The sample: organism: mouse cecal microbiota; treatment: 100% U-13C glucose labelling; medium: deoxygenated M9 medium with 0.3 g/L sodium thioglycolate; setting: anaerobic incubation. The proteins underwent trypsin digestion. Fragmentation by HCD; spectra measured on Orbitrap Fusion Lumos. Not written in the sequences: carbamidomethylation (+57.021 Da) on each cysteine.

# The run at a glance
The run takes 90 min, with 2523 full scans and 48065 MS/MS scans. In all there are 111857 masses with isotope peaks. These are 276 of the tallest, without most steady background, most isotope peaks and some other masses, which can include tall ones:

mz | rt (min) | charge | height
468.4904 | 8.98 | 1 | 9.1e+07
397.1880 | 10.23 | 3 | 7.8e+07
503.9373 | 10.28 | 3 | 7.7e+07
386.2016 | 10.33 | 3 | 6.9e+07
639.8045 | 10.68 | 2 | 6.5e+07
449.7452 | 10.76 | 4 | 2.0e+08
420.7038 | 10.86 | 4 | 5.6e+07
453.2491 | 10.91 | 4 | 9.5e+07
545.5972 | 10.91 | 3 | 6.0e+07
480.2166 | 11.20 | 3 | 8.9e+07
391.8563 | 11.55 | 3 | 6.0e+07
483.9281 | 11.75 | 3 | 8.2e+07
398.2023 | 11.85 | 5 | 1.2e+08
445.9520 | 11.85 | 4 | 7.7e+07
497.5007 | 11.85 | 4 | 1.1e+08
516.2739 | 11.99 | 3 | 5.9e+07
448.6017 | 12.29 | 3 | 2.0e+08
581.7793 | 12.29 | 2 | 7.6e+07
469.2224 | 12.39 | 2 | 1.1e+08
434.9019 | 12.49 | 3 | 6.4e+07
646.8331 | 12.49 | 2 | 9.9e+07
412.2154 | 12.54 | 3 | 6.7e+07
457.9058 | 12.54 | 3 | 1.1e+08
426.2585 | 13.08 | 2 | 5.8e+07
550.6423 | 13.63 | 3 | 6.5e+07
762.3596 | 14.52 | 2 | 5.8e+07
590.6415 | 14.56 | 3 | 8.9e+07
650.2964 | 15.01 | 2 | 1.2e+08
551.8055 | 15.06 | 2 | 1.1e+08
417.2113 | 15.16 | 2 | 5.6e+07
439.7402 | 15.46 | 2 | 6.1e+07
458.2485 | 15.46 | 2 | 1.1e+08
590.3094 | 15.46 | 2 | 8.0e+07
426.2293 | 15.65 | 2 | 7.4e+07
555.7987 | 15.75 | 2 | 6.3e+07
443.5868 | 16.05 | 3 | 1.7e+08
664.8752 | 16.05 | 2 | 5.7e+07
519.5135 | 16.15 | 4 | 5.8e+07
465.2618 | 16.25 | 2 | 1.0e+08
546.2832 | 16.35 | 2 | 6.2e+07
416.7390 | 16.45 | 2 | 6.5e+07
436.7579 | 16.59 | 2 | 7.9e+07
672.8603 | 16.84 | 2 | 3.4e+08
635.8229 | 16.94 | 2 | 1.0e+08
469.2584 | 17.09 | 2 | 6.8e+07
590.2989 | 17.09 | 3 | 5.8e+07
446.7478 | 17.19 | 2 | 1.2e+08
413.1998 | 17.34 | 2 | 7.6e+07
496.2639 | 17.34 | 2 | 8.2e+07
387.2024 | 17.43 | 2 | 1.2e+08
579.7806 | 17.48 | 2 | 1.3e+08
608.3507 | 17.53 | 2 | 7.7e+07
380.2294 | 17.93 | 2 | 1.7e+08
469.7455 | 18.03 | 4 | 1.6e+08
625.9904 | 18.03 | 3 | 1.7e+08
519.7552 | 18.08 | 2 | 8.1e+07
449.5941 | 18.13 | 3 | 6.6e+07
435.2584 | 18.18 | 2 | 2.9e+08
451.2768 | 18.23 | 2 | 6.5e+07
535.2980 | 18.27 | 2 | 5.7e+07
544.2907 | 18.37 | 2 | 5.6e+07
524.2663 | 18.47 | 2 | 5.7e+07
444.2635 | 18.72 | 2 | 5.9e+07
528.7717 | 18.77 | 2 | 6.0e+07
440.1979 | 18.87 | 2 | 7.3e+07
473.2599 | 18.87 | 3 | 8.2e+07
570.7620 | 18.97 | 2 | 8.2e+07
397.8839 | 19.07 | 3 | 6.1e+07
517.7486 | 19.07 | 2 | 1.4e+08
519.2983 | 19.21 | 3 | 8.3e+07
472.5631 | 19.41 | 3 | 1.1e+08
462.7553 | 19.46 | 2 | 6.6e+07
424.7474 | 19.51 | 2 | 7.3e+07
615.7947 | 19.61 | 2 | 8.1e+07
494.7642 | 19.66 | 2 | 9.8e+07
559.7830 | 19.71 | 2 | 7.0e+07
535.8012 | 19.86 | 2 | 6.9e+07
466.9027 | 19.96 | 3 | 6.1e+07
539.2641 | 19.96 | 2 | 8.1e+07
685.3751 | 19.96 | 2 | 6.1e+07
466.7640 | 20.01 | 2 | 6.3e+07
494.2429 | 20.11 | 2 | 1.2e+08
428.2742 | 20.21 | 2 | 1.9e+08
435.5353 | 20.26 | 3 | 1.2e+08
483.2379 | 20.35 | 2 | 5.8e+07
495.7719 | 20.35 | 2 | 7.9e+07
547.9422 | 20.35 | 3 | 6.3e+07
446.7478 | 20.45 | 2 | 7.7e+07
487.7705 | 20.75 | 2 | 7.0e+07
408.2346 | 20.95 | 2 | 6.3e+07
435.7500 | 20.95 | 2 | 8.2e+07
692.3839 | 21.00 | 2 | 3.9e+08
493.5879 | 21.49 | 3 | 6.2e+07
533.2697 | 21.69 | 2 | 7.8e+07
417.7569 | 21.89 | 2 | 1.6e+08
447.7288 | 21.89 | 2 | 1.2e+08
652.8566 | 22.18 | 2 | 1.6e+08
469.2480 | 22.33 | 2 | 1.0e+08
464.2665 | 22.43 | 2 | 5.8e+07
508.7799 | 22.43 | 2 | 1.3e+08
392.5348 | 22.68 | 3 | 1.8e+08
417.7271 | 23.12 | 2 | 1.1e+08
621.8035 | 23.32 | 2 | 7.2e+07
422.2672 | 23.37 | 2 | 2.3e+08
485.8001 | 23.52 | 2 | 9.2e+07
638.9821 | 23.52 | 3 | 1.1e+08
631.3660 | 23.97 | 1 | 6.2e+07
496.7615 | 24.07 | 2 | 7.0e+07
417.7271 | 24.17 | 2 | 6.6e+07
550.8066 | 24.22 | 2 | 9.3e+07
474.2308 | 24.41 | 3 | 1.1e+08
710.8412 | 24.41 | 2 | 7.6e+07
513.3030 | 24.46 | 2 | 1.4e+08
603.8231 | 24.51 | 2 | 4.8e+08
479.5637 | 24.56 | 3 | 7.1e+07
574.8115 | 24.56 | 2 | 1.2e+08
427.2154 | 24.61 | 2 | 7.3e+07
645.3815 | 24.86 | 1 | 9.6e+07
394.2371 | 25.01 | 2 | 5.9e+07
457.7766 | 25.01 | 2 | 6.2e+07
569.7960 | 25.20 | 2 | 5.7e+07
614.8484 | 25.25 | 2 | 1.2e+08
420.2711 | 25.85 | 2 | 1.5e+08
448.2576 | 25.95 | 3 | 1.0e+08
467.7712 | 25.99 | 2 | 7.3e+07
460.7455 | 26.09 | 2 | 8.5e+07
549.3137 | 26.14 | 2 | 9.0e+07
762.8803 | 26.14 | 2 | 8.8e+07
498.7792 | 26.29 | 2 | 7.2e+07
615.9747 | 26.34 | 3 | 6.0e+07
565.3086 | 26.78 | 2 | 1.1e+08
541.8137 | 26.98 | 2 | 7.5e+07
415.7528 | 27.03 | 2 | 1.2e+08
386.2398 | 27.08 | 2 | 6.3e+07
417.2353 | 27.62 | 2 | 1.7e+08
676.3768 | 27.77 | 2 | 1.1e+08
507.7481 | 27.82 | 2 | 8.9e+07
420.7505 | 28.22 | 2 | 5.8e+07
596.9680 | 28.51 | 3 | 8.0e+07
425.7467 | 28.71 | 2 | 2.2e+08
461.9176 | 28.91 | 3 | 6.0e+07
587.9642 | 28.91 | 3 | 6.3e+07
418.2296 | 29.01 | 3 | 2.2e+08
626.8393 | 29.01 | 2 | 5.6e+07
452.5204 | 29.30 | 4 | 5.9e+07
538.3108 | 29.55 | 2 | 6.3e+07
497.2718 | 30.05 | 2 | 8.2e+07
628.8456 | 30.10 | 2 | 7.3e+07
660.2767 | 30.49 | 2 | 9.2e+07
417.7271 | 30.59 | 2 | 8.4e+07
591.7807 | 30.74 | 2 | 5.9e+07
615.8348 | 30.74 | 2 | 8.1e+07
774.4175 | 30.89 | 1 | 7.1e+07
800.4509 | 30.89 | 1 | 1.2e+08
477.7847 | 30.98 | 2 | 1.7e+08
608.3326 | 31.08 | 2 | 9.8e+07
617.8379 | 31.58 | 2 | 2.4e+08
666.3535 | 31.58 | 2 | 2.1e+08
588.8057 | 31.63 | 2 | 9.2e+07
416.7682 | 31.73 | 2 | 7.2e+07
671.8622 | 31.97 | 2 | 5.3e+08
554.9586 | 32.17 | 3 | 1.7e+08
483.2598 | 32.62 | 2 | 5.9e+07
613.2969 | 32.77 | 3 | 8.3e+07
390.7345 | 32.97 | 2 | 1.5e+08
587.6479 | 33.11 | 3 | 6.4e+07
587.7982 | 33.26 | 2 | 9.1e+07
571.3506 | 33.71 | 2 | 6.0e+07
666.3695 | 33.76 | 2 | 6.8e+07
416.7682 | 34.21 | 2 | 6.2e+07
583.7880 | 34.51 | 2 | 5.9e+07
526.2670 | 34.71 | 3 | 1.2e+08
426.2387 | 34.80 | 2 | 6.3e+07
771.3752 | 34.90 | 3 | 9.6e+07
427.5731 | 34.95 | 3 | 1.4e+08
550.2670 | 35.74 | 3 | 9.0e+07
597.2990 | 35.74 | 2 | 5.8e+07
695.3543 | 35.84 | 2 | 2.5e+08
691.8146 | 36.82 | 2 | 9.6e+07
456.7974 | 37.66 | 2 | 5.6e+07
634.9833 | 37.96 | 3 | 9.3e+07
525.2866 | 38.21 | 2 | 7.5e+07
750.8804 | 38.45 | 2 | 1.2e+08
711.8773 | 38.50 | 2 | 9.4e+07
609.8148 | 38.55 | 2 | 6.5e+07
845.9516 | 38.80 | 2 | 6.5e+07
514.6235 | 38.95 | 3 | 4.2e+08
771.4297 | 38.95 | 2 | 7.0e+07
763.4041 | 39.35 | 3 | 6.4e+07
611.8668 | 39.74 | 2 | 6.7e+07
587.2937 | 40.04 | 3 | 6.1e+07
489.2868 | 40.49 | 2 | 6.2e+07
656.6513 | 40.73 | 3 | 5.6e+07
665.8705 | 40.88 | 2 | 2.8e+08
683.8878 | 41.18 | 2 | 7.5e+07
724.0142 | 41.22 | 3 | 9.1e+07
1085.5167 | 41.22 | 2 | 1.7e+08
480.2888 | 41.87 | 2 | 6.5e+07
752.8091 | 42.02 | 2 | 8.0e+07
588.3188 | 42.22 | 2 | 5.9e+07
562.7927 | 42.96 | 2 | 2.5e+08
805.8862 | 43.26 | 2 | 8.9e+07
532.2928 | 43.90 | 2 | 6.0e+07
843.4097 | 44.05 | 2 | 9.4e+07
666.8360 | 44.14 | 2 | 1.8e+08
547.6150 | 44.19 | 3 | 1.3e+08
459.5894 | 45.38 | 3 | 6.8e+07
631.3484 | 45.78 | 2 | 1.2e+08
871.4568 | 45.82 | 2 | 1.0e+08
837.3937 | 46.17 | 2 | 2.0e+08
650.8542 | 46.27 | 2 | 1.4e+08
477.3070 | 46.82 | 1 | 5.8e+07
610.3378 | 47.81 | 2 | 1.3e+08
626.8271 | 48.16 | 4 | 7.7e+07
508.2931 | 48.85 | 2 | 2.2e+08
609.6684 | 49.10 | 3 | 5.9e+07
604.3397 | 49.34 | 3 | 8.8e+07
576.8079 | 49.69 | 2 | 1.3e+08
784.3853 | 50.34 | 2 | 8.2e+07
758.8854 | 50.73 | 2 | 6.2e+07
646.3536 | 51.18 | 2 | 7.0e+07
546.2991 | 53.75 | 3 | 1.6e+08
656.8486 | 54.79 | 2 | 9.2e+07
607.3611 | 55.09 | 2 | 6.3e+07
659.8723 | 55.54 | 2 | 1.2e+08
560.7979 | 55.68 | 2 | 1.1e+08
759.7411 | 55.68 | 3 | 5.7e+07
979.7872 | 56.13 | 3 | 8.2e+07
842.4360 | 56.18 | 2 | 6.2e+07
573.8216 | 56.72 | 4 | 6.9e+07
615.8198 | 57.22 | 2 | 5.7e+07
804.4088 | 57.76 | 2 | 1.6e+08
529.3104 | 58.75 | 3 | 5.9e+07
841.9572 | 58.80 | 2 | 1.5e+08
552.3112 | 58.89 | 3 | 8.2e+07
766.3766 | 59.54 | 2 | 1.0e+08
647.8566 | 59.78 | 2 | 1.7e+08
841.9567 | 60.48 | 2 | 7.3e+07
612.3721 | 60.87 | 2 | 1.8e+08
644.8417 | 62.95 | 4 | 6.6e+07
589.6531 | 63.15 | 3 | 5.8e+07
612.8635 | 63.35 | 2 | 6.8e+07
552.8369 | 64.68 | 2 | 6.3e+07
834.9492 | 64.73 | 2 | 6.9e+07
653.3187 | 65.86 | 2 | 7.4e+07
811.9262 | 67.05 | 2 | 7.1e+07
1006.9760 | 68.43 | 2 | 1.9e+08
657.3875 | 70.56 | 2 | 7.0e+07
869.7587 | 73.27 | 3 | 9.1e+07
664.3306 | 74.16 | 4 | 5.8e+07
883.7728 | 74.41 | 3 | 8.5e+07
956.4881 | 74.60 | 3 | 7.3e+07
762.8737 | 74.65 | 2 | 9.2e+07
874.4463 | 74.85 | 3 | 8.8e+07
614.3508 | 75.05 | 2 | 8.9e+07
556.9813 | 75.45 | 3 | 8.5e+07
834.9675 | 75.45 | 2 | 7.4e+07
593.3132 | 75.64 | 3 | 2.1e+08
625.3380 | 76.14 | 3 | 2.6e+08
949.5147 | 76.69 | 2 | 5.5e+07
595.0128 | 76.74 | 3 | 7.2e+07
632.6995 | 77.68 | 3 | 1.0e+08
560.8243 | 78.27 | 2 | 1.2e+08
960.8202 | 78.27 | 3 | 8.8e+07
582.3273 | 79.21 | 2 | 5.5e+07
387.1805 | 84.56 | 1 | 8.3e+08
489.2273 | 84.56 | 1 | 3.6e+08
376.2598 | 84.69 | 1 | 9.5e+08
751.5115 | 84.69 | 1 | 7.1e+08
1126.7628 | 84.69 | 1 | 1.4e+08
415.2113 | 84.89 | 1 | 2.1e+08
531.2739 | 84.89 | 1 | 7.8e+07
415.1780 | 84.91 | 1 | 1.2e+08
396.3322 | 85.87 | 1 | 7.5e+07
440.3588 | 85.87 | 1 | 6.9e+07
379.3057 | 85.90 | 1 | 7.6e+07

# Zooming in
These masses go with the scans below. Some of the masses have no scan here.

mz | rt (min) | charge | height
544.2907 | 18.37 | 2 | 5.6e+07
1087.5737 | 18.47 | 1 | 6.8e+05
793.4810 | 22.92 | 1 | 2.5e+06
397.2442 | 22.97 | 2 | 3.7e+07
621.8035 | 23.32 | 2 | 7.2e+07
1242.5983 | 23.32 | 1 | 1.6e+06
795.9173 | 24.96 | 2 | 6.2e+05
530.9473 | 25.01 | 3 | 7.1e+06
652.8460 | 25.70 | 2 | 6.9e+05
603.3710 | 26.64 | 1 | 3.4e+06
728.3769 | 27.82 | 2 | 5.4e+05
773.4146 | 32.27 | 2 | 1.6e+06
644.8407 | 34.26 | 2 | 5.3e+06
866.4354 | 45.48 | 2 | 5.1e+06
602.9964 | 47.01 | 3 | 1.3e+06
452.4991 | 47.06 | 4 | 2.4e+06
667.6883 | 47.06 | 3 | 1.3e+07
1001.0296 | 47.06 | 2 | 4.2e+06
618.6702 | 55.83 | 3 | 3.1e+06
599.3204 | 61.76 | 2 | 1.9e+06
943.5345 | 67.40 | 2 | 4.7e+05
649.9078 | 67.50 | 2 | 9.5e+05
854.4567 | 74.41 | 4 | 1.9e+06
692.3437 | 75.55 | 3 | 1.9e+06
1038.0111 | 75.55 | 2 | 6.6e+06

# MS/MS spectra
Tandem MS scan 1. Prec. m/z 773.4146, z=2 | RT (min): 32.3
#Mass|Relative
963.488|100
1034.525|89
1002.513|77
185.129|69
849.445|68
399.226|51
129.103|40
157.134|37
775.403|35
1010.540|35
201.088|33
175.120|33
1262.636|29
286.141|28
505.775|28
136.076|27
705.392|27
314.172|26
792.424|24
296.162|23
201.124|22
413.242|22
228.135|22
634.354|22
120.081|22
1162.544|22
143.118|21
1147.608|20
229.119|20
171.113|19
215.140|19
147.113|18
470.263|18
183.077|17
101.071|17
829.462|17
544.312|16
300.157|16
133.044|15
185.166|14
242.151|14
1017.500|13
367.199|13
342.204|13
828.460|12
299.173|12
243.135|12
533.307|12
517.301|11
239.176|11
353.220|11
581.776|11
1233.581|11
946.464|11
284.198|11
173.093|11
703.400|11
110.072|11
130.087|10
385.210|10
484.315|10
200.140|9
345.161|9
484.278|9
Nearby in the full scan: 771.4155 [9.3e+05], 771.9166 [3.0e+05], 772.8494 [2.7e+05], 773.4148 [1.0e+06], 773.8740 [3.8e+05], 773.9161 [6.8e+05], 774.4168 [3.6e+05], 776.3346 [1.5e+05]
Top hit: IAVDLANGSATSTAVR (0.99)
Assigned peaks:
- 143.118: internal AV-28
- 157.134: a2
- 171.113: internal AV
- 173.093: internal AT
- 175.120: y1
- 185.129: b2
- 201.124: internal DL-28
- 229.119: internal DL
- 284.198: b3
- 286.141: internal AVD
- 299.173: internal LAN
- 300.157: internal DLA
- 399.226: b4
- 533.307: y5
- 634.354: y6
- 705.392: y7
- 775.403: y8-17
- 792.424: y8
- 849.445: y9
- 946.464: y10-17
- 963.488: y10
- 1017.500: y11-17
- 1034.525: y11
- 1147.608: y12
- 1262.636: y13

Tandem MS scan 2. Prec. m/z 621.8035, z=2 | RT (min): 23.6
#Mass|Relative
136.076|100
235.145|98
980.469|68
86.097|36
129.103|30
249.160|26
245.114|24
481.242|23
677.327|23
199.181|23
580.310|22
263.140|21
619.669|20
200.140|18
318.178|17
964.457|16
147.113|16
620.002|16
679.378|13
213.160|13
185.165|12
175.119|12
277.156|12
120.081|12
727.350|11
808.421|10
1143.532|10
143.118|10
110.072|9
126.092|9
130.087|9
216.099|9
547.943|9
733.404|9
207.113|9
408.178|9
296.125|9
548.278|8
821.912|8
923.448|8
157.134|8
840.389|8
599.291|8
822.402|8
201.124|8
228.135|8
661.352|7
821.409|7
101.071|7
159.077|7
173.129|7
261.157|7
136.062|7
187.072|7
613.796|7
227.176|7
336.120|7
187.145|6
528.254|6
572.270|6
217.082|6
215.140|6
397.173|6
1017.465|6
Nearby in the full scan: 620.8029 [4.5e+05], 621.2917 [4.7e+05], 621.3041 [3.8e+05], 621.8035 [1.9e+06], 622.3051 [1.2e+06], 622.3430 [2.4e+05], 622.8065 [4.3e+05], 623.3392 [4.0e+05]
Top hit: VYGDEVVYGGGK (0.99)
Assigned peaks:
- 129.103: y1-18
- 130.087: y1-17
- 136.076: imm(Y)
- 147.113: y1
- 235.145: a2
- 261.157: y3
- 263.140: b2
- 318.178: y4
- 336.120: internal YGD
- 481.242: y5
- 572.270: y11^2+
- 580.310: y6
- 679.378: y7
- 808.421: y8
- 923.448: y9
- 980.469: y10
- 1143.532: y11

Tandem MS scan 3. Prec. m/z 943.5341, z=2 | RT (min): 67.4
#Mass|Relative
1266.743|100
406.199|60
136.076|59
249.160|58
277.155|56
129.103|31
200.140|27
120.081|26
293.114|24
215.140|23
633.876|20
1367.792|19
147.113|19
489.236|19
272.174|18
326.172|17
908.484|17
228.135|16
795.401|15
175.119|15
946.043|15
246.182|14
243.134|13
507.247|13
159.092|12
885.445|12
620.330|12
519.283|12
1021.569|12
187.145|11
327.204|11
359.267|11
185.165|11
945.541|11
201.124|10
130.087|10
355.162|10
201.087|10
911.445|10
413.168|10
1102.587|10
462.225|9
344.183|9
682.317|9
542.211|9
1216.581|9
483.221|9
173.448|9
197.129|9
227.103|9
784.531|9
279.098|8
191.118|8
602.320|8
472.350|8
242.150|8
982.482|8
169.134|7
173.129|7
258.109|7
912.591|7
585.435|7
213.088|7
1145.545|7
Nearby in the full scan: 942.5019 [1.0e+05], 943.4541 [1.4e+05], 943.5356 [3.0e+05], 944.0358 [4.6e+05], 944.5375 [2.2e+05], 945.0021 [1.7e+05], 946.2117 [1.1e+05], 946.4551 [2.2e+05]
Top hit: LYELTPEQQAQLLIVK (0.99)
Assigned peaks:
- 129.103: y1-18
- 130.087: y1-17
- 136.076: imm(Y)
- 147.113: y1
- 187.145: internal LT-28
- 197.129: internal LT-18
- 215.140: internal LT
- 227.103: internal PE
- 242.150: internal QL
- 243.134: internal EL
- 246.182: y2
- 249.160: a2
- 258.109: internal EQ
- 277.155: b2
- 293.114: internal YE
- 326.172: internal ELT-18
- 344.183: internal ELT
- 355.162: internal PEQ
- 359.267: y3
- 406.199: b3
- 472.350: y4
- 483.221: internal PEQQ
- 507.247: internal YELT
- 519.283: b4
- 585.435: y5
- 602.320: b5-18
- 620.330: b5
- 633.876: y11^2+
- 682.317: internal PEQQAQ
- 784.531: y7
- 912.591: y8
- 1266.743: y11
- 1367.792: y12

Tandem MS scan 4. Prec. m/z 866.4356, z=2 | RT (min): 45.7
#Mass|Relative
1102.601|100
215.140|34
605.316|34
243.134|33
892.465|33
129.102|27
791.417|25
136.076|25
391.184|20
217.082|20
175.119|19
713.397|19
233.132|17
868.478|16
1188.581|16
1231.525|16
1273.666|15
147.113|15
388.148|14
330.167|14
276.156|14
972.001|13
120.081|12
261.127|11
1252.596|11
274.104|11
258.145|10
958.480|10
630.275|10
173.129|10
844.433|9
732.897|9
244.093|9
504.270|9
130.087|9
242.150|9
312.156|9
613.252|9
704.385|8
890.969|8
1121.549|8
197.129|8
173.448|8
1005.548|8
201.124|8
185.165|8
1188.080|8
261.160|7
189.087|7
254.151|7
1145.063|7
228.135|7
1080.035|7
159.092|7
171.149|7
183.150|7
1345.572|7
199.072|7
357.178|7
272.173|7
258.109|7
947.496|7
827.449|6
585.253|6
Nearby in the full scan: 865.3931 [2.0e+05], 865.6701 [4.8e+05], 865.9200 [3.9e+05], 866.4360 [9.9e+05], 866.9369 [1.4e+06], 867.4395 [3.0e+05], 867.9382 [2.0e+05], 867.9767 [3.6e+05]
Top hit: LESEGNPLTSVTIDEK (0.99)
Assigned peaks:
- 129.102: y1-18
- 130.087: y1-17
- 147.113: y1
- 173.129: internal VT-28
- 189.087: internal TS
- 199.072: internal ES-18
- 201.124: internal VT
- 215.140: a2
- 217.082: internal ES
- 243.134: b2
- 258.145: y2-18
- 274.104: internal SEG
- 276.156: y2
- 312.156: b3-18
- 330.167: b3
- 388.148: internal SEGN
- 391.184: y3
- 504.270: y4
- 605.316: y5
- 613.252: b6-17
- 630.275: b6
- 704.385: y6
- 791.417: y7
- 892.465: y8
- 1005.548: y9
- 1102.601: y10
- 1273.666: y12

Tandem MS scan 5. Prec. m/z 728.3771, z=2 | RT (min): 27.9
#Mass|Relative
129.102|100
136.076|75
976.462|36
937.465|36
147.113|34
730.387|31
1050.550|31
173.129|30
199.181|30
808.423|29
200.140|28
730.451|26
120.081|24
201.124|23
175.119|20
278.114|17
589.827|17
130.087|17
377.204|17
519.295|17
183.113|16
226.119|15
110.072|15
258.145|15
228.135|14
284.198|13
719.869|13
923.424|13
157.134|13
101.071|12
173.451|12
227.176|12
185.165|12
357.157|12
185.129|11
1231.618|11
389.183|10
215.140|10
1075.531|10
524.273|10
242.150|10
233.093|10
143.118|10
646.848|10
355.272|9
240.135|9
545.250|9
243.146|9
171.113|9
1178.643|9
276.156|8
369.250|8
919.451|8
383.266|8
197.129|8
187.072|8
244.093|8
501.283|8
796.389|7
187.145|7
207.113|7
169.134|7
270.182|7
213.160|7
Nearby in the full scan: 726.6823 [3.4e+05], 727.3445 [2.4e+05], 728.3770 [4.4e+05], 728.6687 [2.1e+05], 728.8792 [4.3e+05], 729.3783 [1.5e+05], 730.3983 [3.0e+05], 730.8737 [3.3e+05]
Top hit: YNKLEGNLFTEK (0.99)
Assigned peaks:
- 120.081: imm(F)
- 129.102: y1-18
- 130.087: y1-17
- 136.076: imm(Y)
- 147.113: y1
- 258.145: y2-18
- 276.156: y2
- 278.114: b2
- 377.204: y3
- 389.183: b3-17
- 501.283: b4-18
- 519.295: b4
- 524.273: y4
- 589.827: y10^2+
- 646.848: y11^2+
- 719.869: precursor-17^2+
- 808.423: y7
- 919.451: y8-18
- 937.465: y8
- 1050.550: y9
- 1178.643: y10

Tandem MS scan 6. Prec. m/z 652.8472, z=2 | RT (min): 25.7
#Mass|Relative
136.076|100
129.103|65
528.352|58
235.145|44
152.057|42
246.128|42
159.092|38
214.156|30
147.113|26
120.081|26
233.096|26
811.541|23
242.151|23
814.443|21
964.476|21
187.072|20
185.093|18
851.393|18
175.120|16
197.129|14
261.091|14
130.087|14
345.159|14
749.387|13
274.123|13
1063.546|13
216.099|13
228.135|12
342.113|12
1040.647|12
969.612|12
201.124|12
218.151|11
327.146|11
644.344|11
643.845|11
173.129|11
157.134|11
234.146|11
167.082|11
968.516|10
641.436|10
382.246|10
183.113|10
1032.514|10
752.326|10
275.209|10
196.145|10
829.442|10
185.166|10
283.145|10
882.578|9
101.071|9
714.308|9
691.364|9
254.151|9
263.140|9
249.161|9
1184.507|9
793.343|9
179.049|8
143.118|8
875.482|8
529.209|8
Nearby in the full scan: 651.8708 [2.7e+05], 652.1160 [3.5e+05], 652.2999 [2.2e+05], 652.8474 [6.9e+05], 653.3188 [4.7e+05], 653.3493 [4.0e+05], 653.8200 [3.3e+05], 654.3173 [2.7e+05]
Top hit: QIVSQSAEMIAK (0.90)
Assigned peaks:
- 101.071: a1
- 129.103: y1-18
- 130.087: y1-17
- 147.113: y1
- 201.124: y2-17
- 214.156: a2
- 218.151: y2
- 242.151: b2
- 643.845: precursor-18^2+
- 644.344: precursor-18^2+ iso1
- 749.387: y7
- 964.476: y9
- 1063.546: y10

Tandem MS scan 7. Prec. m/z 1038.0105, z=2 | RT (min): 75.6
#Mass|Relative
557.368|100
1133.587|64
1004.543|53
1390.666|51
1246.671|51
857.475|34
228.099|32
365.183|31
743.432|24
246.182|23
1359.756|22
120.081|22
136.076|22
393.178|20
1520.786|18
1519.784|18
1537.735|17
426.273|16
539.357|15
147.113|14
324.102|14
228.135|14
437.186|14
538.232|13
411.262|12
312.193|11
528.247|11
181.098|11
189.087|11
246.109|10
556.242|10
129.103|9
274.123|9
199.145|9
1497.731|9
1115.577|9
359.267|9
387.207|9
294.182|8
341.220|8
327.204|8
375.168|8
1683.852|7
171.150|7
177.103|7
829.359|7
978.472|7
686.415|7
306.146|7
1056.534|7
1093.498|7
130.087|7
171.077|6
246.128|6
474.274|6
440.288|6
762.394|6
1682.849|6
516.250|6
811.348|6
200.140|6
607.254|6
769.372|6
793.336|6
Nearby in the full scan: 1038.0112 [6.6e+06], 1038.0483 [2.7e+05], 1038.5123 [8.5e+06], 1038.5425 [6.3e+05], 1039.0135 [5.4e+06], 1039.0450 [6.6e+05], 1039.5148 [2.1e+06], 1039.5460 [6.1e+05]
Top hit: STGFYCLLEFNGEPTIVK (0.99)
Assigned peaks:
- 120.081: imm(F)
- 129.103: y1-18
- 130.087: y1-17
- 136.076: imm(Y)
- 147.113: y1
- 171.077: b2-18
- 189.087: b2
- 228.099: b3-18
- 246.109: b3
- 246.128: internal CL-28
- 246.182: y2
- 274.123: internal CL
- 294.182: internal PTI-18
- 306.146: internal TGF
- 312.193: internal PTI
- 324.102: internal YC
- 359.267: y3
- 365.183: a4
- 375.168: b4-18
- 387.207: internal CLL
- 393.178: b4
- 411.262: internal PTIV
- 437.186: internal YCL
- 516.250: internal CLLE
- 528.247: a5
- 538.232: b5-18
- 539.357: y5-18
- 556.242: b5
- 557.368: y5
- 686.415: y6
- 743.432: y7
- 811.348: b7-18
- 829.359: b7
- 857.475: y8
- 1004.543: y9
- 1115.577: y10-18
- 1133.587: y10
- 1246.671: y11
- 1359.756: y12
- 1519.784: y13
- 1520.786: y13 iso1
- 1682.849: y14
- 1683.852: y14 iso1
Probable co-eluting peptide: VVLNIFPSLDTDVCAASVR (2+, m/z 1038.54): b2 199.145, b4 426.273, y7 762.394, y9 978.472, y10 1093.498, y13 1390.666, y14 1537.735

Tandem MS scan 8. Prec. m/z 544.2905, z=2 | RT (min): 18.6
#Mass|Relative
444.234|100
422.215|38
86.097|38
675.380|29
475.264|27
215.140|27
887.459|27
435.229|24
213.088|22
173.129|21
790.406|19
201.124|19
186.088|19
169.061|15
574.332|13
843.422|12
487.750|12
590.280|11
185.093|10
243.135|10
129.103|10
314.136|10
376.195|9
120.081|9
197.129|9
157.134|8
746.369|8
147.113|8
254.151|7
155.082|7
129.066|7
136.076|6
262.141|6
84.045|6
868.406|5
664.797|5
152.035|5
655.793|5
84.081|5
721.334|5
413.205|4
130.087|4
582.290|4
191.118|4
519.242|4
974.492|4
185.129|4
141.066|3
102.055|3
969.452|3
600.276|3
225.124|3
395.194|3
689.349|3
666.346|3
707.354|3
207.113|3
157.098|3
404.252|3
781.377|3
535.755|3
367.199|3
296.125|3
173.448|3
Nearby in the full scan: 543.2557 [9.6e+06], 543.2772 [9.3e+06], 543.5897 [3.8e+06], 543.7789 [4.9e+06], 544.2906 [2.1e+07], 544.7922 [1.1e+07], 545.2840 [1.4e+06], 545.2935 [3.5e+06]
Top hit: ISPDTVVNSR (0.99)
Assigned peaks:
- 86.097: imm(L/I)
- 157.098: internal SP-28
- 173.129: a2
- 185.093: internal SP
- 201.124: b2
- 213.088: internal PD
- 296.125: internal PDT-18
- 314.136: internal PDT
- 376.195: y3
- 395.194: b4-18
- 413.205: b4
- 435.229: y8-18^2+
- 444.234: y8^2+
- 475.264: y4
- 487.750: y9^2+
- 574.332: y5
- 675.380: y6
- 790.406: y7
- 887.459: y8
- 974.492: y9

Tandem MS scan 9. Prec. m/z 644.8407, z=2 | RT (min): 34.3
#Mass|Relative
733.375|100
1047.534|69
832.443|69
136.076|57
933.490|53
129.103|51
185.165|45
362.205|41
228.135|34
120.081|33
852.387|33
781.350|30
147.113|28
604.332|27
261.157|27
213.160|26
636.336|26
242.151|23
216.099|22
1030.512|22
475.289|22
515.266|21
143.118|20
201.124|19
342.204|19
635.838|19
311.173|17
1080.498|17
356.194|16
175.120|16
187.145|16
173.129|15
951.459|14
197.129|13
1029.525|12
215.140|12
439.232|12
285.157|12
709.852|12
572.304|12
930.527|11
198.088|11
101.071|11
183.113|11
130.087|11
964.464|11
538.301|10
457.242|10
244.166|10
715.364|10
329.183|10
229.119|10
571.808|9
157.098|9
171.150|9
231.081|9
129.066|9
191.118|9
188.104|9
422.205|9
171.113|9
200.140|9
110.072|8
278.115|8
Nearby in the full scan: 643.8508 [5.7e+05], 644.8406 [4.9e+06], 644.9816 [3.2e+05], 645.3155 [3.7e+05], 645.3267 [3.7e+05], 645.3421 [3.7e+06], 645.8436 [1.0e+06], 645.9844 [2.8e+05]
Top hit: AGINTDITEINK (0.45); or AIGNTDITEINK (0.30)
The order of two neighbouring residues is in doubt.
Assigned peaks for the leading candidate:
- 101.071: a2
- 129.066: b2
- 129.103: y1-18
- 130.087: y1-17
- 147.113: y1
- 242.151: b3
- 261.157: y2
- 285.157: internal GIN
- 311.173: internal INT-18
- 329.183: internal INT
- 356.194: b4
- 439.232: b5-18
- 457.242: b5
- 515.266: y9-18^2+
- 571.808: y10-18^2+
- 572.304: y10-17^2+
- 604.332: y5
- 635.838: precursor-18^2+
- 636.336: precursor-17^2+
- 832.443: y7
- 933.490: y8
- 1029.525: y9-18
- 1030.512: y9-17
- 1047.534: y9

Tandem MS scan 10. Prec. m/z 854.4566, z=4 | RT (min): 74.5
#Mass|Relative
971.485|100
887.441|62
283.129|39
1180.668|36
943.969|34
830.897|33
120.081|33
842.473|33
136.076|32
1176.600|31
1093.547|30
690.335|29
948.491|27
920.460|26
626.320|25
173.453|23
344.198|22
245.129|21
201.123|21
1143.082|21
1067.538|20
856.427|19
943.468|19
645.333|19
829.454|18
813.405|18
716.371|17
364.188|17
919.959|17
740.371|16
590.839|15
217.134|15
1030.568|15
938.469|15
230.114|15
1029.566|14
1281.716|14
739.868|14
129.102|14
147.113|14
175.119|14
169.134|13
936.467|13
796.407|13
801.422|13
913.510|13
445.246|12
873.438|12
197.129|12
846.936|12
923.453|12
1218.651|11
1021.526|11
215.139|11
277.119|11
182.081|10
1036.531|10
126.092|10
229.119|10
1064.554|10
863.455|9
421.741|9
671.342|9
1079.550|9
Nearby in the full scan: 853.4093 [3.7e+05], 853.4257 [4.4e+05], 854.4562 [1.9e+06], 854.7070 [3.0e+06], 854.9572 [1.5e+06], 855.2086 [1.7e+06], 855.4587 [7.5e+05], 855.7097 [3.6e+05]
Top hit: TFHVTHDLLEEGVFVNPVVTPAVAPQDTLIR (0.90)
Assigned peaks:
- 120.081: imm(F)
- 175.119: y1
- 421.741: y7^2+
- 590.839: y11^2+
- 690.335: b12^2+
- 739.868: b13^2+
- 740.371: b13^2+ iso1
- 813.405: b14^2+
- 842.473: y7
- 913.510: y8
- 919.959: b16^2+
- 920.460: b16^2+ iso1
- 1064.554: b9
- 1180.668: y11
- 1281.716: y12

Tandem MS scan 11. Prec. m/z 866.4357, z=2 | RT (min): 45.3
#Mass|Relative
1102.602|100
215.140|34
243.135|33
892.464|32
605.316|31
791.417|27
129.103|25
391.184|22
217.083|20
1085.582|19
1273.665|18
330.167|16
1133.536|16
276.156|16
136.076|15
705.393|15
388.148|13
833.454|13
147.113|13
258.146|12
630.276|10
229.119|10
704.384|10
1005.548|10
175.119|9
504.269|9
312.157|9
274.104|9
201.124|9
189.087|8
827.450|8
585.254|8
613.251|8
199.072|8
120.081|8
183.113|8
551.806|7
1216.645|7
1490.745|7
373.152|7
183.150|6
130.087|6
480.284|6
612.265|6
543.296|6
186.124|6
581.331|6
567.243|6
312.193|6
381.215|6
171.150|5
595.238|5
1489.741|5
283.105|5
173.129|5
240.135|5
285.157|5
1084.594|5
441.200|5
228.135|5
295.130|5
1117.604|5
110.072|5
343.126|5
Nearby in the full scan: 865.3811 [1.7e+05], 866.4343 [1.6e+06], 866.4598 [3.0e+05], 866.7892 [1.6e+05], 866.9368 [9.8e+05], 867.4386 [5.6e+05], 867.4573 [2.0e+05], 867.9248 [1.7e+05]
The same precursor as scan 4 and at about the same time. Shared peaks include that scan's y4, y5, y6, y7, y8, y9, y10 and y12.
Top hit: LESEGNPLTSVTIDEK (0.99)
Assigned peaks:
- 129.103: y1-18
- 130.087: y1-17
- 147.113: y1
- 173.129: internal VT-28
- 183.113: internal VT-18
- 189.087: internal TS
- 199.072: internal ES-18
- 201.124: internal VT
- 215.140: a2
- 217.083: internal ES
- 229.119: internal ID
- 243.135: b2
- 258.146: y2-18
- 274.104: internal SEG
- 276.156: y2
- 312.157: b3-18
- 312.193: internal PLT
- 330.167: b3
- 388.148: internal SEGN
- 391.184: y3
- 441.200: b4-18
- 504.269: y4
- 543.296: y10-17^2+
- 551.806: y10^2+
- 605.316: y5
- 612.265: b6-18
- 613.251: b6-17
- 630.276: b6
- 704.384: y6
- 791.417: y7
- 892.464: y8
- 1005.548: y9
- 1084.594: y10-18
- 1085.582: y10-17
- 1102.602: y10
- 1216.645: y11
- 1273.665: y12
- 1489.741: y14
- 1490.745: y14 iso1

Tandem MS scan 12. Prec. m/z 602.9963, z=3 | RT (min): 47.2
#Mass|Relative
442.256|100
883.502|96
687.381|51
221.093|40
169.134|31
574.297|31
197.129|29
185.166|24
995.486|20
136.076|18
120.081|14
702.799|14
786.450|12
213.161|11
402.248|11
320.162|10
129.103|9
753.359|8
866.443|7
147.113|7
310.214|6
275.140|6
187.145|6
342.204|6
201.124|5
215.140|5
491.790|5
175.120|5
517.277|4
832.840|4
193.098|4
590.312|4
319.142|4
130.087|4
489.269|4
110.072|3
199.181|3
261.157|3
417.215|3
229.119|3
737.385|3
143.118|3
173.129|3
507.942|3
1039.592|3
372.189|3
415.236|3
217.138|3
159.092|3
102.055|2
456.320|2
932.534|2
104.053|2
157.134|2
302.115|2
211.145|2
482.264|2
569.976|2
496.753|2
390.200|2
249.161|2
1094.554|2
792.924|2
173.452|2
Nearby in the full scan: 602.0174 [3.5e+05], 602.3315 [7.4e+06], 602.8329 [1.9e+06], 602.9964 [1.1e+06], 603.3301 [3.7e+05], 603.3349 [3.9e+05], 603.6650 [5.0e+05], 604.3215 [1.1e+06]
Top hit: VSVHFTVSEDHLPLVK (0.60)
Assigned peaks:
- 102.055: imm(E)
- 110.072: imm(H)
- 120.081: imm(F)
- 129.103: y1-18
- 130.087: y1-17
- 147.113: y1
- 402.248: y7-18^2+
- 456.320: y4
- 507.942: y13^3+
- 569.976: y15^3+
- 932.534: y8-18
Probable co-eluting peptide: YGVPVIGDGGLR (2+, m/z 601.83): y1 175.120, b2 221.093, b3 320.162, b4 417.215, y6 574.297, y7 687.381, y8 786.450, y9 883.502, y11 1039.592

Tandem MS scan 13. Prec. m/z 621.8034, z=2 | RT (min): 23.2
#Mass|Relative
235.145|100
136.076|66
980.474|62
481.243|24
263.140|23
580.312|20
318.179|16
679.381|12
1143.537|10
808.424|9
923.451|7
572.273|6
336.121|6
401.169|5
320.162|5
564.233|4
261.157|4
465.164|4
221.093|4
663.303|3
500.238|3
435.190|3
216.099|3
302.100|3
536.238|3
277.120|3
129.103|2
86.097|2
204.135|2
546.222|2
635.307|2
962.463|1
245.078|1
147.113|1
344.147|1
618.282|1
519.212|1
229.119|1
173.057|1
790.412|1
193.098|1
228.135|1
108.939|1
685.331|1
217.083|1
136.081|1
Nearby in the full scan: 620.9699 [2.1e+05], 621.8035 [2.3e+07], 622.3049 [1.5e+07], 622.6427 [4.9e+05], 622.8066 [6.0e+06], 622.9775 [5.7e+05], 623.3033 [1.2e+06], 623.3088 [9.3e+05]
The same precursor as scan 2 and at about the same time. The peaks in common include that scan's y5, y6, y7, y8, y9, y10, y11 and y11^2+.
Top hit: VYGDEVVYGGGK (0.99)
Assigned peaks:
- 129.103: y1-18
- 136.076: imm(Y)
- 147.113: y1
- 173.057: internal GD
- 193.098: internal YG-28
- 204.135: y2
- 217.083: internal DE-28
- 221.093: internal YG
- 229.119: internal EV
- 235.145: a2
- 245.078: internal DE
- 261.157: y3
- 263.140: b2
- 302.100: internal GDE
- 318.179: y4
- 320.162: b3
- 336.121: internal YGD
- 344.147: internal DEV
- 401.169: internal GDEV
- 435.190: b4
- 465.164: internal YGDE
- 481.243: y5
- 536.238: a5
- 546.222: b5-18
- 564.233: b5
- 572.273: y11^2+
- 580.312: y6
- 635.307: a6
- 663.303: b6
- 679.381: y7
- 790.412: y8-18
- 808.424: y8
- 923.451: y9
- 962.463: y10-18
- 980.474: y10
- 1143.537: y11

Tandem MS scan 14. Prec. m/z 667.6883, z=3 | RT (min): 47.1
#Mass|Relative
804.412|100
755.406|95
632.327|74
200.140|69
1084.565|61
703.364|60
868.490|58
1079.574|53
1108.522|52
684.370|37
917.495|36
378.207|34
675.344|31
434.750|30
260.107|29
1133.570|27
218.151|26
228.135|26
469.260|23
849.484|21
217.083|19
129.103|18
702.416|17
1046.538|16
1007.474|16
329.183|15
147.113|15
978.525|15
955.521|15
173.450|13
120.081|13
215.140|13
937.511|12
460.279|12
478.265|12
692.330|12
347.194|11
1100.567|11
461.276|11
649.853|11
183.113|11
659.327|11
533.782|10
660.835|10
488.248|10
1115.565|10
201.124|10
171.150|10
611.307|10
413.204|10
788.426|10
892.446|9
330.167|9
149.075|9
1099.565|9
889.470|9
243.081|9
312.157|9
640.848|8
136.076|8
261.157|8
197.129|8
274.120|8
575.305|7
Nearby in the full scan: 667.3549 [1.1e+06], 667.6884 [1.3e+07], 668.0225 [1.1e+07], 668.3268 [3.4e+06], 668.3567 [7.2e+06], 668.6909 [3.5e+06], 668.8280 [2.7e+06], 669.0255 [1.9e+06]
Top hit: TRETPVAISELTAGDIEAK (0.99)
Assigned peaks:
- 129.103: y1-18
- 147.113: y1
- 197.129: internal PV
- 200.140: y2-18
- 201.124: y2-17
- 215.140: internal LT
- 217.083: internal SE
- 218.151: y2
- 329.183: y3-18
- 330.167: y3-17
- 347.194: y3
- 378.207: b7^2+
- 434.750: b8^2+
- 460.279: y4
- 469.260: b9-18^2+
- 478.265: b9^2+
- 488.248: b4
- 533.782: b10-18^2+
- 575.305: y5
- 632.327: y6
- 640.848: b12-18^2+
- 649.853: b12^2+
- 684.370: b6
- 703.364: y7
- 755.406: b7
- 804.412: y8
- 868.490: b8
- 917.495: y9
- 937.511: b9-18
- 955.521: b9
- 1046.538: y10
- 1084.565: b10
- 1115.565: y11-18
- 1133.570: y11

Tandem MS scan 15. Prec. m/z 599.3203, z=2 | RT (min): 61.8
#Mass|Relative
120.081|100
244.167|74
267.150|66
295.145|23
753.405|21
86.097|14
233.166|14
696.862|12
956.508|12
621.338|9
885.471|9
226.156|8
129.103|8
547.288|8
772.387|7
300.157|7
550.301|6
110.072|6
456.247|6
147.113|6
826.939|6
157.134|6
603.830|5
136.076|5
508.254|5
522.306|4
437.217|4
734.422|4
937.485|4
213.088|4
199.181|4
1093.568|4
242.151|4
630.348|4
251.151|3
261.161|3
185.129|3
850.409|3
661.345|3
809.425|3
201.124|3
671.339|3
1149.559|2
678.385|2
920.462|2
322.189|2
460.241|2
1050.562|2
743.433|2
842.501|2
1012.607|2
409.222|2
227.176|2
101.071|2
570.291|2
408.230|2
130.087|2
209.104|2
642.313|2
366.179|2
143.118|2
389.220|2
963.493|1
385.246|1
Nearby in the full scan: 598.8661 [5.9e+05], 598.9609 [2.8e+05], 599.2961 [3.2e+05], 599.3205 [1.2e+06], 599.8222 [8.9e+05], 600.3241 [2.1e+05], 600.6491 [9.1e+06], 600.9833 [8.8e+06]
Top hit: FIQMFADVVK (0.99)
Assigned peaks:
- 86.097: imm(L/I)
- 101.071: imm(Q)
- 120.081: imm(F)
- 129.103: y1-18
- 130.087: y1-17
- 147.113: y1
- 233.166: a2
- 261.161: b2
- 389.220: b3
- 460.241: y8-18^2+
- 678.385: y6
- 809.425: y7
- 920.462: y8-17
- 937.485: y8
- 1050.562: y9
Probable co-eluting peptide: AIGLVIPELSGK (2+, m/z 598.87): b2 185.129, b3 242.151, y6 630.348, y7 743.433, y8 842.501, y10 1012.607

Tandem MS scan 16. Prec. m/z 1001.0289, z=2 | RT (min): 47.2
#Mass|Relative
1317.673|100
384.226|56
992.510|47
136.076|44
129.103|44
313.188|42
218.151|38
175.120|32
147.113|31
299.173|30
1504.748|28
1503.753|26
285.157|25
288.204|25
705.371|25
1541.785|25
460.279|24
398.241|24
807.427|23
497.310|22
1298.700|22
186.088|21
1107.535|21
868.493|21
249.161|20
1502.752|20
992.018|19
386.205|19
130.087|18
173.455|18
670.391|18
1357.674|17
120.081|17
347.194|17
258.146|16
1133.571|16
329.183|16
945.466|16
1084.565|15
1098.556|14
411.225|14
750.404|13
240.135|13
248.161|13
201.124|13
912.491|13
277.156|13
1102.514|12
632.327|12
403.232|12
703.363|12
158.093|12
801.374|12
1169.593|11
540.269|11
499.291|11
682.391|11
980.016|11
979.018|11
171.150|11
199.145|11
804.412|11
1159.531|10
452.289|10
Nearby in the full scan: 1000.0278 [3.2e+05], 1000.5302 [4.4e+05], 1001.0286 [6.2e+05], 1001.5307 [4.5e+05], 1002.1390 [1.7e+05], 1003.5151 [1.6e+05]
Same neutral mass as scan 14, in a different charge state and at about the same time. Shared peaks include scan 14's y1, y2, y3, y4, y6, y7, y8 and y11.
Top hit: TRETPVAISELTAGDIEAK (0.99)
Assigned peaks:
- 129.103: y1-18
- 130.087: y1-17
- 147.113: y1
- 201.124: y2-17
- 218.151: y2
- 329.183: y3-18
- 347.194: y3
- 460.279: y4
- 632.327: y6
- 703.363: y7
- 705.371: b14-17^2+
- 804.412: y8
- 868.493: b8
- 992.018: precursor-18^2+
- 992.510: precursor-17^2+
- 1084.565: b10
- 1133.571: y11
- 1298.700: b12
- 1541.785: b15
Probable co-eluting peptide: VVNALGQPIDGQGPIEYTK (2+, m/z 1000.03): b2 199.145, y2 248.161, b3 313.188, b4 384.226, y3 411.225, b5 497.310, y4 540.269, b7 682.391, y6 750.404, y7 807.427, y10 1107.535, y12 1317.673, y14 1502.752

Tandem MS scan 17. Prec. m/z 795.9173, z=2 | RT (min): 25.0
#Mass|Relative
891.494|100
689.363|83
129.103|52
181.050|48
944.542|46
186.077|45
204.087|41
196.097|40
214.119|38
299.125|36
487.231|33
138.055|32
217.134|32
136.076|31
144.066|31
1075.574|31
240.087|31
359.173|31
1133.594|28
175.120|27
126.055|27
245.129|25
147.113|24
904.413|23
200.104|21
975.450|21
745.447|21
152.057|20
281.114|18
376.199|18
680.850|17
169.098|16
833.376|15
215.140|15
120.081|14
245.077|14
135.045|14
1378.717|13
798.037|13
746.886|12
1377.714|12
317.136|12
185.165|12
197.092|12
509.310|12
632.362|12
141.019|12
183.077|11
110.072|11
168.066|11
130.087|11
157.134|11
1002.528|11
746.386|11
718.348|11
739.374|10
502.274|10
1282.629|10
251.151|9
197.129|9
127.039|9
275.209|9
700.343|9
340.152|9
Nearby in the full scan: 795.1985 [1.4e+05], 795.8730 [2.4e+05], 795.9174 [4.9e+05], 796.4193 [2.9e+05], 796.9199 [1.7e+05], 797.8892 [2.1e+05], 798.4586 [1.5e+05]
Top hit: VNPFNQPGVEAYKK (0.99)
Assigned peaks:
- 120.081: imm(F)
- 129.103: y1-18
- 130.087: y1-17
- 136.076: imm(Y)
- 147.113: y1
- 197.092: b2-17
- 214.119: b2
- 275.209: y2
- 359.173: internal NPF
- 487.231: internal PFNQ
- 509.310: y4
- 680.850: y12-17^2+
- 689.363: y12^2+
- 700.343: b6
- 746.386: y13^2+
- 746.886: y13^2+ iso1
- 891.494: y8
- 1002.528: y9-17
- 1133.594: y10
- 1377.714: y12
- 1378.717: y12 iso1

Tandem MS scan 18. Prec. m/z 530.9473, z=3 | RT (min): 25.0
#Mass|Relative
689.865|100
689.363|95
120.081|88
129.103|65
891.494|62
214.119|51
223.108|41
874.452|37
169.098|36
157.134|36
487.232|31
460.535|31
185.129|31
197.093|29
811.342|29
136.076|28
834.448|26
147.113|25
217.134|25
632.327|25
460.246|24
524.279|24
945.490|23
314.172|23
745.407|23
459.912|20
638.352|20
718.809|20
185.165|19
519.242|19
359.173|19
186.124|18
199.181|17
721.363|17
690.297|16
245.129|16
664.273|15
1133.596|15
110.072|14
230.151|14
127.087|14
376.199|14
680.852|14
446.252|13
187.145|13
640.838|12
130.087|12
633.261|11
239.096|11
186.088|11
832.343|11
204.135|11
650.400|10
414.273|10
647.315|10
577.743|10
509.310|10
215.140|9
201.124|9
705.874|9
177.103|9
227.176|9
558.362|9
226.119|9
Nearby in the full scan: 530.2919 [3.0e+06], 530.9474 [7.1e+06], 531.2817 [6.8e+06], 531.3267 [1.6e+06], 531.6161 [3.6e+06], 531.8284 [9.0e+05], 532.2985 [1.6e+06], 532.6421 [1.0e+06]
The same neutral mass as scan 17, in a different charge state and at about the same time. The peaks in common include that scan's b2, y1, y4, y8, y10 and y12^2+.
Top hit: VNPFNQPGVEAYKK (0.99)
Assigned peaks:
- 120.081: imm(F)
- 129.103: y1-18
- 130.087: y1-17
- 136.076: imm(Y)
- 147.113: y1
- 186.124: a2
- 197.093: b2-17
- 214.119: b2
- 359.173: internal NPF
- 446.252: y8^2+
- 459.912: y12^3+
- 460.246: y12^3+ iso1
- 487.232: internal PFNQ
- 509.310: y4
- 632.327: y11-17^2+
- 638.352: y5
- 640.838: y11^2+
- 680.852: y12-17^2+
- 689.363: y12^2+
- 689.865: y12^2+ iso1
- 891.494: y8
- 1133.596: y10

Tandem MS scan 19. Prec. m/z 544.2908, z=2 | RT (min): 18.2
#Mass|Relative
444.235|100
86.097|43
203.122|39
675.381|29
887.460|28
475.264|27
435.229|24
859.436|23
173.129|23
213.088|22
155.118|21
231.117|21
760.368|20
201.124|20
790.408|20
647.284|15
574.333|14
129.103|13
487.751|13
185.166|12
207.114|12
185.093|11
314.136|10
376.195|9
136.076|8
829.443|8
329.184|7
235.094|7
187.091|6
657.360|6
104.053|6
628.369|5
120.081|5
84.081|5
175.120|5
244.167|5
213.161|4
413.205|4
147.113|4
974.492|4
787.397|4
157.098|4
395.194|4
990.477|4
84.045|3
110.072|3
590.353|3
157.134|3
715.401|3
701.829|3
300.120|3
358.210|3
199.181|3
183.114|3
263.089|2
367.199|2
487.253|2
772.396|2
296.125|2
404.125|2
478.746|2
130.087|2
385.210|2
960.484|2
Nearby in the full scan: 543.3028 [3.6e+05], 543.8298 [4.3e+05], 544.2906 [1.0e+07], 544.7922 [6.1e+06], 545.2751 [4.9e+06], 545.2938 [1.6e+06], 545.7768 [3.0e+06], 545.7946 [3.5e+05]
The same precursor as scan 8 and at about the same time. Recurring here: scan 8's y4, y5, y6, y7, y8, y8^2+, y9 and y9^2+.
Top hit: ISPDTVVNSR (0.99)
Assigned peaks:
- 86.097: imm(L/I)
- 157.098: internal SP-28
- 173.129: a2
- 175.120: y1
- 183.114: b2-18
- 185.093: internal SP
- 201.124: b2
- 213.088: internal PD
- 296.125: internal PDT-18
- 300.120: internal SPD
- 314.136: internal PDT
- 376.195: y3
- 385.210: a4
- 395.194: b4-18
- 413.205: b4
- 435.229: y8-18^2+
- 444.235: y8^2+
- 475.264: y4
- 478.746: y9-18^2+
- 487.751: y9^2+
- 574.333: y5
- 675.381: y6
- 772.396: y7-18
- 790.408: y7
- 887.460: y8
- 974.492: y9
Probable co-eluting peptide: VMVICENPK (2+, m/z 545.27): y1 147.113, b2 231.117, y2 244.167, y3 358.210, y4 487.253, y5 647.284, y6 760.368, y7 859.436, y8 990.477

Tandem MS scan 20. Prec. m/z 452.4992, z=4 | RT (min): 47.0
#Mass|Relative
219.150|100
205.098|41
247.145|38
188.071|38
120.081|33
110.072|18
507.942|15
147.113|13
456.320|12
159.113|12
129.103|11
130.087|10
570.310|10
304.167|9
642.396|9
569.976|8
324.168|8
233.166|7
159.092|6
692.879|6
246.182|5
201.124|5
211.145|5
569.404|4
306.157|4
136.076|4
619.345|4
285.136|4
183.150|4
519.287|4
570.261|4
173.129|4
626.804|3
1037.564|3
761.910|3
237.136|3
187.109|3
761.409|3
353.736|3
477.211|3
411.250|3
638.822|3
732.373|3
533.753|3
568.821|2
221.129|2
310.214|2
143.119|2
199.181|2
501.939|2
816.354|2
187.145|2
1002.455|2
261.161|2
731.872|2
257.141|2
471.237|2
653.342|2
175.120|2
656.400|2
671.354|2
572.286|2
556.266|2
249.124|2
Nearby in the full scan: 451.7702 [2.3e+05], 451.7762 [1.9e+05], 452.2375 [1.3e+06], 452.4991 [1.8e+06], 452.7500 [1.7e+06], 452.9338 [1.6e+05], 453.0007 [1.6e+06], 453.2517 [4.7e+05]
Top hit: VSVHFTVSEDHLPLVK (0.99)
Assigned peaks:
- 110.072: imm(H)
- 120.081: imm(F)
- 129.103: y1-18
- 130.087: y1-17
- 147.113: y1
- 159.113: a2
- 187.109: b2
- 246.182: y2
- 306.157: internal SVH-18
- 310.214: internal PLV
- 324.168: internal SVH
- 353.736: y6^2+
- 411.250: y7^2+
- 456.320: y4
- 471.237: internal SVHF
- 507.942: y13^3+
- 519.287: y9^2+
- 568.821: y10^2+
- 569.404: y5
- 569.976: y15^3+
- 570.310: b5
- 619.345: y11^2+
- 653.342: b6-18
- 671.354: b6
- 692.879: y12^2+
- 761.409: y13^2+
- 761.910: y13^2+ iso1
- 1037.564: y9

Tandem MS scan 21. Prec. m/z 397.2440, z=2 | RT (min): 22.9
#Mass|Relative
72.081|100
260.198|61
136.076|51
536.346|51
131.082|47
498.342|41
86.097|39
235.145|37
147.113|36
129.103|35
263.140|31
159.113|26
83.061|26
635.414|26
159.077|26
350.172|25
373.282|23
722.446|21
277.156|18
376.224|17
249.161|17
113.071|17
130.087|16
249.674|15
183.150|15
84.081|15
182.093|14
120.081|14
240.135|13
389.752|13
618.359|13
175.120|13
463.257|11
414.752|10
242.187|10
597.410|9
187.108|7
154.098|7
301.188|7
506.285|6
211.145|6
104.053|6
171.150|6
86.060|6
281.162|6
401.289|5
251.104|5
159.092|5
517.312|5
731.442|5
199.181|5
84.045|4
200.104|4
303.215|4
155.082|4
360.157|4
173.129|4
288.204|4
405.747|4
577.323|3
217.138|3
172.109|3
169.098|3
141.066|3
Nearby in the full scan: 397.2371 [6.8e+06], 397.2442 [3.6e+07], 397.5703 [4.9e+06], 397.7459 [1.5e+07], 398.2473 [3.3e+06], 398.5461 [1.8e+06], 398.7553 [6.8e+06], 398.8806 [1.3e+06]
Top hit: ASVYILK (0.98)
Assigned peaks:
- 72.081: imm(V)
- 84.081: imm(K-17)
- 86.097: imm(L/I)
- 129.103: y1-18
- 130.087: y1-17
- 131.082: a2
- 136.076: imm(Y)
- 141.066: b2-18
- 147.113: y1
- 159.077: b2
- 159.113: internal SV-28
- 169.098: internal SV-18
- 187.108: internal SV
- 235.145: internal VY-28
- 240.135: b3-18
- 242.187: y2-18
- 249.161: internal YI-28
- 260.198: y2
- 263.140: internal VY
- 277.156: internal YI
- 350.172: internal SVY
- 373.282: y3
- 376.224: internal VYI
- 463.257: internal SVYI
- 536.346: y4
- 635.414: y5
- 722.446: y6

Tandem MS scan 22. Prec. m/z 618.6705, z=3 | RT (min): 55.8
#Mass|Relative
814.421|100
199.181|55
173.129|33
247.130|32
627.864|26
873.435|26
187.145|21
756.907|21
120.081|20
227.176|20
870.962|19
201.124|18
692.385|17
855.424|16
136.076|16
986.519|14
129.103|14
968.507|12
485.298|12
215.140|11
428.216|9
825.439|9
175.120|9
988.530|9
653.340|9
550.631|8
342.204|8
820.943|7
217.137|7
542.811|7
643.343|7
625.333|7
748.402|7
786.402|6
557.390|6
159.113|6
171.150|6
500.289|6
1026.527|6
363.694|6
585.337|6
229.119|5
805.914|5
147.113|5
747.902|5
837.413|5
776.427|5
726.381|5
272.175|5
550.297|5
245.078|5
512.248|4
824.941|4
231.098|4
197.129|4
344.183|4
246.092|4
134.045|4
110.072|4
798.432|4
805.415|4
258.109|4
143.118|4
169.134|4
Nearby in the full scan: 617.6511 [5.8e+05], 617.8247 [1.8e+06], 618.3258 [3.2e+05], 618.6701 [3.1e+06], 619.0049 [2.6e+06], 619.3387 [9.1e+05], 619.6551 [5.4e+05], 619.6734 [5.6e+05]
Top hit: LLDEEGIDVTPDIIRR (0.99)
Assigned peaks:
- 173.129: internal VT-28
- 175.120: y1
- 199.181: a2
- 201.124: internal VT
- 227.176: b2
- 229.119: internal LD
- 245.078: internal DE
- 342.204: b3
- 485.298: y8^2+
- 542.811: y9^2+
- 557.390: y4
- 627.864: y11^2+
- 692.385: y12^2+
- 747.902: y13-18^2+
- 748.402: y13-18^2+ iso1
- 756.907: y13^2+
- 805.415: y14-18^2+
- 805.914: y14-17^2+
- 814.421: y14^2+
- 870.962: y15^2+

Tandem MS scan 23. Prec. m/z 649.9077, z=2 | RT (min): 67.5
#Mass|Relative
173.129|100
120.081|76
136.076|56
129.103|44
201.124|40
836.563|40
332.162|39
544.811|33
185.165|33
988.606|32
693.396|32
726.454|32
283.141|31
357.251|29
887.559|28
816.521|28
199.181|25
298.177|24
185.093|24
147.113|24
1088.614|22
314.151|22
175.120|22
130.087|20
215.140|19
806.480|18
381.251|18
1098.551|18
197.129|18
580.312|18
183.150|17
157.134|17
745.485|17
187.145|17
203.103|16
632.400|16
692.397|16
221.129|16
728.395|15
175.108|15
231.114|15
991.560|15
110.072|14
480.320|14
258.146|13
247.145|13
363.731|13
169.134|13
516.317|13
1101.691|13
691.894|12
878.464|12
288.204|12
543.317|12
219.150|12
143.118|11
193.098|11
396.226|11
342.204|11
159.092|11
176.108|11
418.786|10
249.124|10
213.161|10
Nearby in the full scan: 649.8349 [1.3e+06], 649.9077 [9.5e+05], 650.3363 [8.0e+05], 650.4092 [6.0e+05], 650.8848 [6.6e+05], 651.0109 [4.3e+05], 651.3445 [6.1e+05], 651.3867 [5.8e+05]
Top hit: FTTLPVIAVPIK (0.70)
Assigned peaks:
- 120.081: imm(F)
- 129.103: y1-18
- 130.087: y1-17
- 147.113: y1
- 221.129: a2
- 231.114: b2-18
- 249.124: b2
- 332.162: b3-18
- 357.251: y3
- 418.786: y8^2+
- 836.563: y8

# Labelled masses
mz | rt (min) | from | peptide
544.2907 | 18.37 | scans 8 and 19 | ISPDTVVNSR
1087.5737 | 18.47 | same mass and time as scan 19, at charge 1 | ISPDTVVNSR
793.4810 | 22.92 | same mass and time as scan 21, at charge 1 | ASVYILK
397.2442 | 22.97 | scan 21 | ASVYILK
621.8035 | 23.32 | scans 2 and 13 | VYGDEVVYGGGK
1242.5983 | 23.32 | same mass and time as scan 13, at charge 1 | VYGDEVVYGGGK
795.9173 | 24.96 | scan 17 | VNPFNQPGVEAYKK
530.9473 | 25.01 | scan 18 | VNPFNQPGVEAYKK
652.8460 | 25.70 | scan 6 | QIVSQSAEMIAK
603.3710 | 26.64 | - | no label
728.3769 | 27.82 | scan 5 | YNKLEGNLFTEK
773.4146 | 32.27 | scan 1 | IAVDLANGSATSTAVR
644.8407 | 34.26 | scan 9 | AGINTDITEINK (only a guess)
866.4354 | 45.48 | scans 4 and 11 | LESEGNPLTSVTIDEK
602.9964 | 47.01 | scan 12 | VSVHFTVSEDHLPLVK (uncertain)
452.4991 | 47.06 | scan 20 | VSVHFTVSEDHLPLVK
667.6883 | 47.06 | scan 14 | TRETPVAISELTAGDIEAK
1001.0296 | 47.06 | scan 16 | TRETPVAISELTAGDIEAK
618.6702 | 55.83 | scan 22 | LLDEEGIDVTPDIIRR
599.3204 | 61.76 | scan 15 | FIQMFADVVK
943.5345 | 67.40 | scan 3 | LYELTPEQQAQLLIVK
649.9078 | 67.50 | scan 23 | FTTLPVIAVPIK (uncertain)
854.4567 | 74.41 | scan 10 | TFHVTHDLLEEGVFVNPVVTPAVAPQDTLIR
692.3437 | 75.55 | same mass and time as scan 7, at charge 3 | STGFYCLLEFNGEPTIVK
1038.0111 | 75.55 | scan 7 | STGFYCLLEFNGEPTIVK